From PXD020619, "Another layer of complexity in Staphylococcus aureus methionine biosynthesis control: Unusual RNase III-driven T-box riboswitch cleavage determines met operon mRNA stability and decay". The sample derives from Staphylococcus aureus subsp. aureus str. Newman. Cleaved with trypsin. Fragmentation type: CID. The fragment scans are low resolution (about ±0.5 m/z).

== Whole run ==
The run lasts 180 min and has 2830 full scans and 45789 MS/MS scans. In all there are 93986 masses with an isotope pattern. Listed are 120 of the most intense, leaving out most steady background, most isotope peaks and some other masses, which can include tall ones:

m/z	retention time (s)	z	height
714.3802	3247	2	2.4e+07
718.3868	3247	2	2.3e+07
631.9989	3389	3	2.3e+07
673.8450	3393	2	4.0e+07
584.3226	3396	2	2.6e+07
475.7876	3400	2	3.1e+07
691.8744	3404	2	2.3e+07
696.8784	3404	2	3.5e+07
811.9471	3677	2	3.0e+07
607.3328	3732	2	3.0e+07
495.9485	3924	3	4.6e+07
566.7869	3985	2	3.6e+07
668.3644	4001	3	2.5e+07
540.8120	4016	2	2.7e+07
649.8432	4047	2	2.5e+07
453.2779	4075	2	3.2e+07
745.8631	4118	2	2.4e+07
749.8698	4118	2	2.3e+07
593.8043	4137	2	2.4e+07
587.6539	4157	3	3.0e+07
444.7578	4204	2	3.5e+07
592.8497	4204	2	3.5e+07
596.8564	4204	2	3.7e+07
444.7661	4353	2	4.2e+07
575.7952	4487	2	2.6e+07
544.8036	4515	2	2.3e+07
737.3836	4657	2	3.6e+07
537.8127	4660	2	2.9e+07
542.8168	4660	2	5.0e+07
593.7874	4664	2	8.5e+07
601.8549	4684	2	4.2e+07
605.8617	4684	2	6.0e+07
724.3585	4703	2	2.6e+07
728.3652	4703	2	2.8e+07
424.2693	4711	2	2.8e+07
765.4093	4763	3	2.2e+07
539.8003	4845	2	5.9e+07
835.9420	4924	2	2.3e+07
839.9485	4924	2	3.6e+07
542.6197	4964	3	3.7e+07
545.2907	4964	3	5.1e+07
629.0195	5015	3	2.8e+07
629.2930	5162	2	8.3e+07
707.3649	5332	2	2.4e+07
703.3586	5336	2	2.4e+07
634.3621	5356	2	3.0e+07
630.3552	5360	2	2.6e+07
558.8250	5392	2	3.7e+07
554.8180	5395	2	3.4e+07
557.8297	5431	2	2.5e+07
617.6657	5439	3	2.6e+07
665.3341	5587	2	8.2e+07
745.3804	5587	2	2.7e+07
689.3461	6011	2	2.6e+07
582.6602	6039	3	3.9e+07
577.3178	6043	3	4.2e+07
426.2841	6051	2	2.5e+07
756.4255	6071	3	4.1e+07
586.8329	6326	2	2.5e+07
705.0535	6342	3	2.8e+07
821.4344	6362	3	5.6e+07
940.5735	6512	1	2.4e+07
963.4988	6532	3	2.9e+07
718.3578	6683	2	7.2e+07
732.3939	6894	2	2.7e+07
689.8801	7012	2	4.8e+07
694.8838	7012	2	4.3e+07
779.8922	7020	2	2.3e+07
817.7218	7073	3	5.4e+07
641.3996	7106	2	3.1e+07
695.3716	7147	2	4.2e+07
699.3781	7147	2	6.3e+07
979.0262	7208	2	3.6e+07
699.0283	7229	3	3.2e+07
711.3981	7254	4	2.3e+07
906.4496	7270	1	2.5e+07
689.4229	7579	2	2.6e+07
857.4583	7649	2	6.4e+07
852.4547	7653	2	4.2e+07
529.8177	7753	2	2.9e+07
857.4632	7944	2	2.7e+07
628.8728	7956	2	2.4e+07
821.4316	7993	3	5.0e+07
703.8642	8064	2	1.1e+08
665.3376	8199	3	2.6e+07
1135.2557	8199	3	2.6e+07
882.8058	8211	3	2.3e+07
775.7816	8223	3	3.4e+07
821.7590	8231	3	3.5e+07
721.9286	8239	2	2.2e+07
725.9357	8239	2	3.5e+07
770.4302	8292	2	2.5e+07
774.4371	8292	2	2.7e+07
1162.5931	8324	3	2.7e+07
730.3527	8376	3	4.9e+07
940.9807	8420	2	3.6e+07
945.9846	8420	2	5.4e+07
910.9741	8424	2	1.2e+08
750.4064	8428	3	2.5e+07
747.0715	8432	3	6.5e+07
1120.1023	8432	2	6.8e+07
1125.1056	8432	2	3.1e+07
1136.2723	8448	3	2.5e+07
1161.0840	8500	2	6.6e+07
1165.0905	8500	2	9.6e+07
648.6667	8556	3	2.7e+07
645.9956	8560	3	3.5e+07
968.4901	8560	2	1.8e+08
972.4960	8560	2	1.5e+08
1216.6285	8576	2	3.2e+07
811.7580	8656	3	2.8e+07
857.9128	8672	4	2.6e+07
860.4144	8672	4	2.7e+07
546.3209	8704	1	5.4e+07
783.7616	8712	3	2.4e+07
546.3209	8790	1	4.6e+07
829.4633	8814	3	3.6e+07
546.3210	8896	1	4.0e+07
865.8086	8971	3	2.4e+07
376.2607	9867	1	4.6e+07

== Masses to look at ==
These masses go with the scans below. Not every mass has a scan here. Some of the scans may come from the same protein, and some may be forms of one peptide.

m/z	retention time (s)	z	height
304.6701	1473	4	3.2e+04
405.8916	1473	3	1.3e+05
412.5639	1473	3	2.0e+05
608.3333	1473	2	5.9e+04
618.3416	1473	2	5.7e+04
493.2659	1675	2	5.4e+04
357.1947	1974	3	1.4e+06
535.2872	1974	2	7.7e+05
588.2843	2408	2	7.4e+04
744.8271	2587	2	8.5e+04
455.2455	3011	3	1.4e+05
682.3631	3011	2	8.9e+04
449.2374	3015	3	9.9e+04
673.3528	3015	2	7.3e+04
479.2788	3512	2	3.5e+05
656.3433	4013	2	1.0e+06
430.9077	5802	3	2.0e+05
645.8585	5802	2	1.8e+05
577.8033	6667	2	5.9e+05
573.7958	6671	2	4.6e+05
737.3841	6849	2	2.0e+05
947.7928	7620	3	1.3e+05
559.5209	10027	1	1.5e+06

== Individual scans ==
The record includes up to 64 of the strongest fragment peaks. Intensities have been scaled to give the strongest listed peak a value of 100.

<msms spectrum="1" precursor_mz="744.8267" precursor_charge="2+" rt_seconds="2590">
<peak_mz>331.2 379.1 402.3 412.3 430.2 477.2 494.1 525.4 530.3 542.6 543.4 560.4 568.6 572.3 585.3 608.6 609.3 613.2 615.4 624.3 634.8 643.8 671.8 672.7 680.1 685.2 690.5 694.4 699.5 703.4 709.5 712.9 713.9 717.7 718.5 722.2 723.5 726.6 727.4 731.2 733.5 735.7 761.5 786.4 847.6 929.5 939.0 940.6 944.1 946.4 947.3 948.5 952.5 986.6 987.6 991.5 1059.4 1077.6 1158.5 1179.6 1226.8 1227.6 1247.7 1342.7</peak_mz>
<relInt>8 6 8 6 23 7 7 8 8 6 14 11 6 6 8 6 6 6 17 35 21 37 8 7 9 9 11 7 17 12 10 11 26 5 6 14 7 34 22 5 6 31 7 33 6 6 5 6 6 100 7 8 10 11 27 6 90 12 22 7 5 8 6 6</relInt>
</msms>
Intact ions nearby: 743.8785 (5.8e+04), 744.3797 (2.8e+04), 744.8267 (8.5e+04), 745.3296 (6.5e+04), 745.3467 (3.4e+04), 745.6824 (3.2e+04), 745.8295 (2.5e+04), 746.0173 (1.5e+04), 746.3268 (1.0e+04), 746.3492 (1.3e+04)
ID: TTQVIC[+57.0215]SNC[+57.0215]DYK (99%)
Labelled peaks: y(4) 585.3, y(5) 699.5, y(6) 786.4, y(7) 946.4, y(8) 1059.4, y(8)²⁺ 530.3, y(9) 1158.5, y(10)²⁺ 643.8, y(11)²⁺ 694.4, b(3) 331.2, b(4) 430.2, b(5) 543.4, b(6) 703.4, b(10) 1179.6, b(11) 1342.7, y(10)-H2O²⁺ 634.8, b(4)-H2O 412.3, b(5)-H2O 525.4, a(4) 402.3, b(6)-H2O or y(11)-H2O²⁺ 685.2, precursor-H2O²⁺ 735.7, y(7) isotope 947.3

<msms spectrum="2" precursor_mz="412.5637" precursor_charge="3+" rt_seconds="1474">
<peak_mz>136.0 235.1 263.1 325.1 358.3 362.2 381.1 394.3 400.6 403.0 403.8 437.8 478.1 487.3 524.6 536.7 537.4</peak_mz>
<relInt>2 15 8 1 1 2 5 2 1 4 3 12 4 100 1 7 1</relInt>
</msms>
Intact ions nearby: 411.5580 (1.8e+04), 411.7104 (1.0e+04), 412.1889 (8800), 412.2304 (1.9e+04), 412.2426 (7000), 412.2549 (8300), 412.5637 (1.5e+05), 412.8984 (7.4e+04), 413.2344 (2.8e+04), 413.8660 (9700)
ID: YVVIGHSER[+10.0083]R[+10.0083] (90%)
Labelled peaks: y(6)²⁺ 381.1, y(7)²⁺ 437.8, y(8)²⁺ 487.3, y(9)²⁺ 536.7, b(2) 263.1, b(3) 362.2, a(2) 235.1

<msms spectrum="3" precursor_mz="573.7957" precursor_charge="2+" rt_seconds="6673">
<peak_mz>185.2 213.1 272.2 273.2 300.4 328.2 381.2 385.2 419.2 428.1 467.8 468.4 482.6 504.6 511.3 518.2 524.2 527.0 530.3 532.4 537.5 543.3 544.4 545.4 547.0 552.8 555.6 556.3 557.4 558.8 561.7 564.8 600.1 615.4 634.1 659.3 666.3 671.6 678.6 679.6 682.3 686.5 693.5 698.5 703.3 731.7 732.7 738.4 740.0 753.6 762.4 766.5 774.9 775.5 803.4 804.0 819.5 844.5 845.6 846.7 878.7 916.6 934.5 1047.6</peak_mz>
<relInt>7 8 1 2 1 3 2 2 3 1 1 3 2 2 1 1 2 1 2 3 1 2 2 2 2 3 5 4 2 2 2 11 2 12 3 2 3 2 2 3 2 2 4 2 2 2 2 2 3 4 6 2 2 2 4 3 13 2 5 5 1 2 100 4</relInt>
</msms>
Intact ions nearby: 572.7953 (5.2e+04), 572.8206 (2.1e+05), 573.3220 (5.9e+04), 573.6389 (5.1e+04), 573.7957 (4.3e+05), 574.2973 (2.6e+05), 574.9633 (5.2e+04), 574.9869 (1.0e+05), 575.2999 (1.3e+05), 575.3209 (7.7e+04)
ID: VIDGFFSSFK (99%)
Labelled peaks: y(3) 381.2, y(4) 468.4, y(5) 615.4, y(6) 762.4, y(7) 819.5, y(8) 934.5, y(9) 1047.6, b(2) 213.1, b(3) 328.2, b(5) 532.4, b(6) 679.6, y(8)-H2O 916.6, a(2) 185.2, precursor-H2O²⁺ 564.8

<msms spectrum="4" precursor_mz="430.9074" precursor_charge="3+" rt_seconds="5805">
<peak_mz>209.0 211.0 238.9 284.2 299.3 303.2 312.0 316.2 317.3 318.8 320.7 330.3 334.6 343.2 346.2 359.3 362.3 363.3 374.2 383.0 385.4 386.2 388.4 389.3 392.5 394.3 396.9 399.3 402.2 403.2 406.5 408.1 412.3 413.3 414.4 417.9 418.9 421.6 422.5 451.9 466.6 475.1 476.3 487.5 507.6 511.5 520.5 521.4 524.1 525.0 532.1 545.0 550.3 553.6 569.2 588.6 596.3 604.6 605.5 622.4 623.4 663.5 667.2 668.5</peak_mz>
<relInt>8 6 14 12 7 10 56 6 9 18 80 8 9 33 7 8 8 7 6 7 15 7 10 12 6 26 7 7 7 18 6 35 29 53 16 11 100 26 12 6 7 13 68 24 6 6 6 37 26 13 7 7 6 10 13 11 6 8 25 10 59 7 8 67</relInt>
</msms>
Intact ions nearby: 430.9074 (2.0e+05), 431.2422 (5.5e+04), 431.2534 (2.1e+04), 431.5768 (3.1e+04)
ID: K[+8.0142]VIDGFFSSFK[+8.0142] (98%)
Labelled peaks: y(3) 389.3, y(4) 476.3, y(4)²⁺ 238.9, y(5) 623.4, y(5)²⁺ 312.0, b(5) 521.4, b(6) 668.5, b(7)²⁺ 408.1, b(8)²⁺ 451.9, y(2)-H2O 284.2

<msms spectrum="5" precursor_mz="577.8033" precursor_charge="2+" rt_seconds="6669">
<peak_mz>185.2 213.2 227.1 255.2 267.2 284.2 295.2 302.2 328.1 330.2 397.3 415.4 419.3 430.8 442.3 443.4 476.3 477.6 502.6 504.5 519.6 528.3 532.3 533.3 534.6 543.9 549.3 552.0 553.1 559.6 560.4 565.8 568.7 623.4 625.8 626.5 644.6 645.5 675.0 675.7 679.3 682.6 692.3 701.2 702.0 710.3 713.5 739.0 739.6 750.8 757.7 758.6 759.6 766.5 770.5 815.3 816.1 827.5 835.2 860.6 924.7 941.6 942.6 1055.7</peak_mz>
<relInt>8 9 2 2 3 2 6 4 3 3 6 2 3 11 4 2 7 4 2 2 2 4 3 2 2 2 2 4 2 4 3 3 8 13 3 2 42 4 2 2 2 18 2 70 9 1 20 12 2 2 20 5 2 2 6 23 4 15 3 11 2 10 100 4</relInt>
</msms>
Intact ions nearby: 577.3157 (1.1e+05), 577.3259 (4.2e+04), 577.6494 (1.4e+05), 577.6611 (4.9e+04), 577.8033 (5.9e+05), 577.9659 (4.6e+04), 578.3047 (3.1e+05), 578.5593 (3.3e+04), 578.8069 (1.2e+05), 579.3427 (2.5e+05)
Against scan 3, the neutral mass is about 8.02 Da heavier. The peaks in common include scan 3's b(2), b(3), b(5) and b(6). Shifted by that mass: scan 3's y(4) to 476.3, y(5) to 623.4, y(6) to 770.5, y(7) to 827.5, y(8) to 942.6.
ID: VIDGFFSSFK[+8.0142] (99%)
Labelled peaks: y(2) 302.2, y(4) 476.3, y(5) 623.4, y(6) 770.5, y(7) 827.5, y(8) 942.6, y(9) 1055.7, y(9)²⁺ 528.3, b(2) 213.2, b(3) 328.1, b(5) 532.3, b(6) 679.3, b(7) 766.5, y(2)-H2O 284.2, a(2) 185.2, precursor-H2O²⁺ 568.7

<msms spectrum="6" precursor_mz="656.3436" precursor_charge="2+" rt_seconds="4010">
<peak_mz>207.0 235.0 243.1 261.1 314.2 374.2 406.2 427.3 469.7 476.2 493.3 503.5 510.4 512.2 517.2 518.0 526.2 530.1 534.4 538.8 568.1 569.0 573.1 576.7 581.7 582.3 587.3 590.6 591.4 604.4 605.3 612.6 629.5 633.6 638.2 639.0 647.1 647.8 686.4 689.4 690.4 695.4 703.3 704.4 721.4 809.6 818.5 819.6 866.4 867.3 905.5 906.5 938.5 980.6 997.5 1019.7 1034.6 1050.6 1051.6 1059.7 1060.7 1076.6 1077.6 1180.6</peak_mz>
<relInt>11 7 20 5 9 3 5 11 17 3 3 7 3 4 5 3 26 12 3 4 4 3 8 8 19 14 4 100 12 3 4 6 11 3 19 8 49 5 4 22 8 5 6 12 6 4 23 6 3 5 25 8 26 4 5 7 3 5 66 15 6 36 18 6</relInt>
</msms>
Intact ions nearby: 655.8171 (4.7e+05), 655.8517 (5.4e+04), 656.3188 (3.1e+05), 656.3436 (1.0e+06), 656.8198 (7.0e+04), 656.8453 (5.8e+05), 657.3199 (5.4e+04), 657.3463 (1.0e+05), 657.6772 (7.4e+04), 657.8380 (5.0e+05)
ID: R[+10.0083]ITEANNEIEL (99%)
Labelled peaks: y(2) 261.1, y(3) 374.2, y(4) 503.5, b(4) 510.4, b(6) 695.4, b(7) 809.6, b(8) 938.5, b(8)²⁺ 469.7, b(9) 1051.6, b(10) 1180.6, y(2)-H2O 243.1, b(4)-NH3 493.3, b(9)-NH3 1034.6, precursor-H2O²⁺ 647.1

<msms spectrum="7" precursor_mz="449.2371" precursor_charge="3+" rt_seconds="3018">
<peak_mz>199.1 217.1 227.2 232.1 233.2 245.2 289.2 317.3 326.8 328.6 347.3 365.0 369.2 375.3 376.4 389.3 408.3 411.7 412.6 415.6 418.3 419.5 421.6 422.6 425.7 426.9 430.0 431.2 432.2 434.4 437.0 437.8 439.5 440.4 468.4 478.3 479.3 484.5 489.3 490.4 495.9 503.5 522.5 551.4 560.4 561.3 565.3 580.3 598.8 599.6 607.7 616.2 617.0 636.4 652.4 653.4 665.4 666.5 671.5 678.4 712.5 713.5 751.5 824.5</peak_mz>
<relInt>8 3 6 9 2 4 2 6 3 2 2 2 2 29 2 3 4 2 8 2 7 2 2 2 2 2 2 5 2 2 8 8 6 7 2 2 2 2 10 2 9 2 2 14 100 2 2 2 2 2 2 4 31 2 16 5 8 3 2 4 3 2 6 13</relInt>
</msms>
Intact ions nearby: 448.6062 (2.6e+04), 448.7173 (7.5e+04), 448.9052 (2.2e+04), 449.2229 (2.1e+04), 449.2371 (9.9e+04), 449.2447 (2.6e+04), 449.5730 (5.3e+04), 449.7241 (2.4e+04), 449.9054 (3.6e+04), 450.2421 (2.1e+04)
ID: ILELEDSKENR (99%)
Labelled peaks: y(3) 418.3, y(5)²⁺ 317.3, y(8)²⁺ 495.9, y(9)²⁺ 560.4, y(10)²⁺ 617.0, b(2) 227.2, y(9)-H2O²⁺ 551.4, a(2) 199.1

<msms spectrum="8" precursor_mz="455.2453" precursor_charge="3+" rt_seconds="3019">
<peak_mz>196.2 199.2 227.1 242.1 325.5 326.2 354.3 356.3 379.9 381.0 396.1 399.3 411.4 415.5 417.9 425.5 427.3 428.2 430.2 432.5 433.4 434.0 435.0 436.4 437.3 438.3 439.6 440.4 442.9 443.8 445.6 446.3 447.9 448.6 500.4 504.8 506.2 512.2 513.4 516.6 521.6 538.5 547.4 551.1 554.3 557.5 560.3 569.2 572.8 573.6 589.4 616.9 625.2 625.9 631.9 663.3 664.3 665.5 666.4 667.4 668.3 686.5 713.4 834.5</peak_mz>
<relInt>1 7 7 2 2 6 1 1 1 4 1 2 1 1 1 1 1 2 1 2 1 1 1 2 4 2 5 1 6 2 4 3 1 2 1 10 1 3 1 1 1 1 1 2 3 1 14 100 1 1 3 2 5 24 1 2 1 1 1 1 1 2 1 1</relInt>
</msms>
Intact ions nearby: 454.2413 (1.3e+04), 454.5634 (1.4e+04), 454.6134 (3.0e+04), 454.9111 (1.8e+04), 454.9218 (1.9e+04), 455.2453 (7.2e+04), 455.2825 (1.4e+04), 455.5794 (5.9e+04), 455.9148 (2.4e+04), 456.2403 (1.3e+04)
Relative to scan 7, this peptide measures about 18.02 Da heavier. The peaks in common include scan 7's b(2). Shifted by that mass, divided by the ion's charge: scan 7's y(5)²⁺ to 326.2, y(8)²⁺ to 504.8, y(9)²⁺ to 569.2, y(10)²⁺ to 625.9.
ID: ILELEDSK[+8.0142]ENR[+10.0083] (99%)
Labelled peaks: y(5)²⁺ 326.2, y(8)²⁺ 504.8, y(9)²⁺ 569.2, y(10)²⁺ 625.9, b(2) 227.1, y(9)-H2O²⁺ 560.3, a(2) 199.2

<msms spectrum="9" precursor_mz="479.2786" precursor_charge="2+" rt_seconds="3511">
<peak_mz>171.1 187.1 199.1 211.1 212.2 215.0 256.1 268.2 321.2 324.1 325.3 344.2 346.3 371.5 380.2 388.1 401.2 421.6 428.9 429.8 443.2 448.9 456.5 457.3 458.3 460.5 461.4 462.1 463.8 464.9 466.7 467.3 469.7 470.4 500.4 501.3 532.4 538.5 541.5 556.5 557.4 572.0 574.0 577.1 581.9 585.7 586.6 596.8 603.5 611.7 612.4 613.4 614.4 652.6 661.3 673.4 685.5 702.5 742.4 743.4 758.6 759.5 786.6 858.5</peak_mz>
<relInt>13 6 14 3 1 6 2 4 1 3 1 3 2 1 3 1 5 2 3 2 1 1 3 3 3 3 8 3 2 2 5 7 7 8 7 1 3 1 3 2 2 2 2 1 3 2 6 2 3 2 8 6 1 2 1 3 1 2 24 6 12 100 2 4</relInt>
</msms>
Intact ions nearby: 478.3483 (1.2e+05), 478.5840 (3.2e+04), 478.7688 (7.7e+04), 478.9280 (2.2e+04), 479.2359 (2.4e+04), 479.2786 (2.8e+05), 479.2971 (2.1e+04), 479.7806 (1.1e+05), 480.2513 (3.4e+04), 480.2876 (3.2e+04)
ID: VVFNEITK[+8.0142] (98%)
Labelled peaks: y(5) 612.4, y(6) 759.5, y(6)²⁺ 380.2, y(7) 858.5, b(2) 199.1, b(6) 702.5, y(6)-NH3 742.4, a(2) 171.1, precursor-H2O²⁺ 470.4, y(6)-NH3 isotope 743.4

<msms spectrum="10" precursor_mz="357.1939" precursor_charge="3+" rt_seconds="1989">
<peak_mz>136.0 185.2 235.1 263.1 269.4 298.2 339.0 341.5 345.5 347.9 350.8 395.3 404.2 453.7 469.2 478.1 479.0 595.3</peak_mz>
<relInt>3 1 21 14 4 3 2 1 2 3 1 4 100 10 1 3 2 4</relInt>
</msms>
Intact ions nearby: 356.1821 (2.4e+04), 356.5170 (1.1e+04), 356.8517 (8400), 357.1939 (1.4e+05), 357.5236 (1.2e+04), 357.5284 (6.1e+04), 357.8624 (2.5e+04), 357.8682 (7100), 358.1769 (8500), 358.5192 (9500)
Against scan 2, the neutral mass is about 166.11 Da lighter. The peaks in common include scan 2's b(2). Shifted by that mass, divided by the ion's charge: that scan's y(6)²⁺ to 298.2 (y(5)²⁺ here), y(8)²⁺ to 404.2 (y(7)²⁺ here), y(9)²⁺ to 453.7 (y(8)²⁺ here).
ID: YVVIGHSER[+10.0083] (99%)
Labelled peaks: y(1) 185.2, y(5) 595.3, y(5)²⁺ 298.2, y(7)²⁺ 404.2, y(8)²⁺ 453.7, b(2) 263.1, y(7)-H2O²⁺ 395.3, a(2) 235.1

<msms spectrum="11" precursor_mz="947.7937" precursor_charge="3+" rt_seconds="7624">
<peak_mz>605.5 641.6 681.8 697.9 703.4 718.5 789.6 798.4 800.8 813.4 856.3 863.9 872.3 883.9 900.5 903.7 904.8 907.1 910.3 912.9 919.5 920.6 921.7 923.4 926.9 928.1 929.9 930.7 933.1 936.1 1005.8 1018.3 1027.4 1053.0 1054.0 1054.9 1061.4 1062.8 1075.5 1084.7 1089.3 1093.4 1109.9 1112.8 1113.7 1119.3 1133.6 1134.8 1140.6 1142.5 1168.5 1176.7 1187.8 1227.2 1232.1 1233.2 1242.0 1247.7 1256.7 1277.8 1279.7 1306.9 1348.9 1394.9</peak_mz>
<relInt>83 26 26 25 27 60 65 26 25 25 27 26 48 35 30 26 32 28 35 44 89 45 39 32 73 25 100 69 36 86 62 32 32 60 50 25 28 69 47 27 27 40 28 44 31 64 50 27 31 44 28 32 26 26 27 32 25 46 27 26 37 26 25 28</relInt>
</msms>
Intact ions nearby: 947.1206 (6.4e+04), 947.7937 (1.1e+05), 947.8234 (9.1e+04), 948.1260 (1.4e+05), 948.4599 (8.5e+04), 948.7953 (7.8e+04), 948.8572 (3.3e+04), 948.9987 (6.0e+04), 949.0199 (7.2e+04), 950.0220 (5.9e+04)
ID: YHFSYDPEEIIVTNGASEAIDTTLR (99%)
Labelled peaks: y(5) 605.5, y(6) 718.5, y(7) 789.6, y(9) 1005.8, y(11) 1133.6, y(12) 1247.7, y(13) 1348.9, b(6) 813.4, b(9) 1168.5, b(10)²⁺ 641.6, b(11) 1394.9, b(11)²⁺ 697.9, b(15)²⁺ 883.9, b(18)²⁺ 1027.4, b(19)²⁺ 1062.8, b(20)²⁺ 1119.3, b(21)²⁺ 1176.7, b(22)²⁺ 1227.2, b(23)²⁺ 1277.8

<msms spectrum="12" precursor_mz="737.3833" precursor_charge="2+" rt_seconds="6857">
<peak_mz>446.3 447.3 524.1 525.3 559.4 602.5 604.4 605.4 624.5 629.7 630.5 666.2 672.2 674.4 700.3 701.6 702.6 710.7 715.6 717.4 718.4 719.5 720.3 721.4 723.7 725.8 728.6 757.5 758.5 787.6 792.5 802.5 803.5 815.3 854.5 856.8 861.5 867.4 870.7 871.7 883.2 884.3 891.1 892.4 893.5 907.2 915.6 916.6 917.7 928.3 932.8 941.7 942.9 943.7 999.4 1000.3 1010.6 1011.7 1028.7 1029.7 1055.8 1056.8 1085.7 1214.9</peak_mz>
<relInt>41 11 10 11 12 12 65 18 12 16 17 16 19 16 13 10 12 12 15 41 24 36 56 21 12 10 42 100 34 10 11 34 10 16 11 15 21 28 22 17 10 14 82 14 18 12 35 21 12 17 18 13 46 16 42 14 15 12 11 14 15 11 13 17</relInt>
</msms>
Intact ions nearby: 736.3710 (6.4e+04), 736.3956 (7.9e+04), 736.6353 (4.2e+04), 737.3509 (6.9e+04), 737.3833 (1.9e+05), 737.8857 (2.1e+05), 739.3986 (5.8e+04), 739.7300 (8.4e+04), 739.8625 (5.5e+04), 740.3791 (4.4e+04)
ID: [+57.0215]-DFVNALPTLPDSK (65%)
Labelled peaks: y(4) 446.3, y(5) 559.4, y(7) 757.5, y(8) 870.7, y(10) 1055.8, b(5) 604.4, b(6) 717.4, b(8) 915.6, b(9) 1028.7, b(9)-H2O 1010.6, precursor-H2O²⁺ 728.6, y(4) isotope 447.3, b(5) isotope 605.4, b(6) isotope 718.4, y(7) isotope 758.5, b(8) isotope 916.6, b(9)-H2O isotope 1011.7, y(10) isotope 1056.8

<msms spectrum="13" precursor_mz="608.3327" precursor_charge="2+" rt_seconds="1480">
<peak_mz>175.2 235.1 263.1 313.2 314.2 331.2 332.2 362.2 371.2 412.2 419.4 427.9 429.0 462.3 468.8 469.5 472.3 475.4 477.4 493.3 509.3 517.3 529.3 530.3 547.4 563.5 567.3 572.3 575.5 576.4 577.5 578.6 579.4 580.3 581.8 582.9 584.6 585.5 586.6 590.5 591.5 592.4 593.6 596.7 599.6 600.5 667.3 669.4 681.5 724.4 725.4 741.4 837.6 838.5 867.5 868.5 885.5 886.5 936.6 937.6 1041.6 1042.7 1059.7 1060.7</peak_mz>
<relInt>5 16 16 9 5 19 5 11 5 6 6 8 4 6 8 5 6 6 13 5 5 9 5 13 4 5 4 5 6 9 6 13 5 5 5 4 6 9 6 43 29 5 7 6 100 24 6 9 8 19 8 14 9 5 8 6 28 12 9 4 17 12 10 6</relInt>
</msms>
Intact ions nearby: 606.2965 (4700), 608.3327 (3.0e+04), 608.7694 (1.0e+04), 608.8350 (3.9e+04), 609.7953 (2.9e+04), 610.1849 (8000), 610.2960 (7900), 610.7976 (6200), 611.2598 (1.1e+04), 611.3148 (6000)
Against scan 2, the neutral mass is about 20.02 Da lighter. Shared peaks include that scan's b(2) and b(3). Moved by the same mass, divided by the ion's charge: scan 2's y(6)²⁺ to 371.2, y(7)²⁺ to 427.9, y(8)²⁺ to 477.4.
ID: YVVIGHSERR (99%)
Labelled peaks: y(1) 175.2, y(2) 331.2, y(4) 547.4, y(6) 741.4, y(6)²⁺ 371.2, y(7)²⁺ 427.9, y(8)²⁺ 477.4, b(2) 263.1, b(3) 362.2, b(4) 475.4, b(6) 669.4, b(8) 885.5, b(9) 1041.6, y(2)-H2O 313.2, y(4)-H2O 529.3, y(4)-NH3 530.3, y(5)-NH3 667.3, y(6)-NH3 724.4, y(8)-NH3 936.6, b(8)-H2O 867.5, a(2) 235.1, precursor-H2O²⁺ 599.6, y(6)-NH3 isotope 725.4, b(8) isotope 886.5, y(8)-NH3 isotope 937.6, b(9) isotope 1042.7

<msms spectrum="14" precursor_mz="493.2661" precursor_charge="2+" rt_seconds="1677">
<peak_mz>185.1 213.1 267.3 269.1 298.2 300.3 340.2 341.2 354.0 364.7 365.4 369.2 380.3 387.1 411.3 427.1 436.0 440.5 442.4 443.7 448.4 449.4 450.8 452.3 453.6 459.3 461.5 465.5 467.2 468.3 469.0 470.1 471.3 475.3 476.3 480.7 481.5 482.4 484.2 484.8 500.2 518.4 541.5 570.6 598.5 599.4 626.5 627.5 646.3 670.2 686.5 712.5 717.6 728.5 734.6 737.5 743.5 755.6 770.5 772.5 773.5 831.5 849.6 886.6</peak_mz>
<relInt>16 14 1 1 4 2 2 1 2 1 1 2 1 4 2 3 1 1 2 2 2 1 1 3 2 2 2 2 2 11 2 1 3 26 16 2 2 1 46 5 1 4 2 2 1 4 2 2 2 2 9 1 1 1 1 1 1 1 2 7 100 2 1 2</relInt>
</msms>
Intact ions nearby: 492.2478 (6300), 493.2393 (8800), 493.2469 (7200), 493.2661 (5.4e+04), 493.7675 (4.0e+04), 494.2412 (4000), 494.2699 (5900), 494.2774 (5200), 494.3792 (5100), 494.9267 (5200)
ID: VIASM[+15.9949]GHVR (90%)
Labelled peaks: y(4) 468.3, y(7) 773.5, y(8) 886.6, b(2) 213.1, b(5) 518.4, a(2) 185.1, precursor-H2O²⁺ 484.2

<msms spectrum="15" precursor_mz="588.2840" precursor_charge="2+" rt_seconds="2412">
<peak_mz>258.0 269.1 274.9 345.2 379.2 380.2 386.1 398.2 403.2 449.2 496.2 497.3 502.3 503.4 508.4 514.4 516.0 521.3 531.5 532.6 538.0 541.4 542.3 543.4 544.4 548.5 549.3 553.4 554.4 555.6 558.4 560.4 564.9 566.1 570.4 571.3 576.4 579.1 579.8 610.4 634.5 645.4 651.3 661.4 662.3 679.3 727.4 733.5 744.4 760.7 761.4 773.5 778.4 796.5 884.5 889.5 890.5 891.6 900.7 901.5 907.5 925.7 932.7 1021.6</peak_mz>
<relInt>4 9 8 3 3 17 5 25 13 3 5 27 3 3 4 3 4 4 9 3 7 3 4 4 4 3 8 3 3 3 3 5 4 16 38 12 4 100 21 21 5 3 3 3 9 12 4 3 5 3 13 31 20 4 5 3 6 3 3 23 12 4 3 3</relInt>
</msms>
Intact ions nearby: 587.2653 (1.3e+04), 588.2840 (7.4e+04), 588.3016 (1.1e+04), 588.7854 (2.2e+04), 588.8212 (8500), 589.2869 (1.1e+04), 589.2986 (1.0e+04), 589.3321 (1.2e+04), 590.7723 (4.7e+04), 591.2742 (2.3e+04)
ID: C[+57.0215]NQYLVENK[+8.0142] (99%)
Labelled peaks: y(2) 269.1, y(3) 398.2, y(4) 497.3, y(5) 610.4, y(6) 773.5, y(7) 901.5, b(3) 403.2, b(4) 566.1, b(5) 679.3, b(6) 778.4, b(7) 907.5, b(8) 1021.6, y(3)-H2O 380.2, y(7)-NH3 884.5, b(2)-NH3 258.0, b(3)-NH3 386.1, b(4)-NH3 549.3, b(5)-H2O 661.4, b(5)-NH3 662.3, b(6)-NH3 761.4, b(7)-H2O 889.5, a(5) 651.3, precursor-H2O²⁺ 579.1

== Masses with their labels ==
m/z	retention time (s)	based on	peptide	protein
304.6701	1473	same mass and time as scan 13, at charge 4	YVVIGHSERR	tpiA
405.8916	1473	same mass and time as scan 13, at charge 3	YVVIGHSERR	tpiA
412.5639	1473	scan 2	YVVIGHSER[+10.0083]R[+10.0083]	tpiA
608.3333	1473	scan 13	YVVIGHSERR	tpiA
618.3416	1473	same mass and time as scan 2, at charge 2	YVVIGHSER[+10.0083]R[+10.0083]	tpiA
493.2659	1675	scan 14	VIASM[+15.9949]GHVR	topA
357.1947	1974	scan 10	YVVIGHSER[+10.0083]	tpiA
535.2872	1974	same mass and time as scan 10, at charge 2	YVVIGHSER[+10.0083]	tpiA
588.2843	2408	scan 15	C[+57.0215]NQYLVENK[+8.0142]	topA
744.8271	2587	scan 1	TTQVIC[+57.0215]SNC[+57.0215]DYK	topA
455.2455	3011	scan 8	ILELEDSK[+8.0142]ENR[+10.0083]	topA
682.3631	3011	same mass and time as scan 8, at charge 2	ILELEDSK[+8.0142]ENR[+10.0083]	topA
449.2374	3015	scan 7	ILELEDSKENR	topA
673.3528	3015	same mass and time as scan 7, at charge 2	ILELEDSKENR	topA
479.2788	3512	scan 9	VVFNEITK[+8.0142]	topA
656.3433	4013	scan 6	R[+10.0083]ITEANNEIEL	sarA
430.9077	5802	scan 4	K[+8.0142]VIDGFFSSFK[+8.0142]	topA
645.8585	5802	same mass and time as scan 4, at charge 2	K[+8.0142]VIDGFFSSFK[+8.0142]	topA
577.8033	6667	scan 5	VIDGFFSSFK[+8.0142]	topA
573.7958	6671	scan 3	VIDGFFSSFK	topA
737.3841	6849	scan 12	[+57.0215]-DFVNALPTLPDSK (uncertain)	tpiA, if the peptide is right
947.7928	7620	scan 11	YHFSYDPEEIIVTNGASEAIDTTLR	Aminotransferase (A0A0H3K7A7)
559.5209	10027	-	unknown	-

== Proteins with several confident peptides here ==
- Scans 1, 3, 4, 5, 7, 8, 9, 14 and 15: 7 peptides of DNA topoisomerase 1 (topA, Q99UM1). These scans cover residues 27-35, 97-115, 543-553, 661-669 and 673-684 of its 689 residues.
- Scans 2, 10 and 13: 2 peptides of Triosephosphate isomerase (tpiA, A6QF83). These scans cover residues 92-101 of its 253 residues. Scan 12 may belong here too.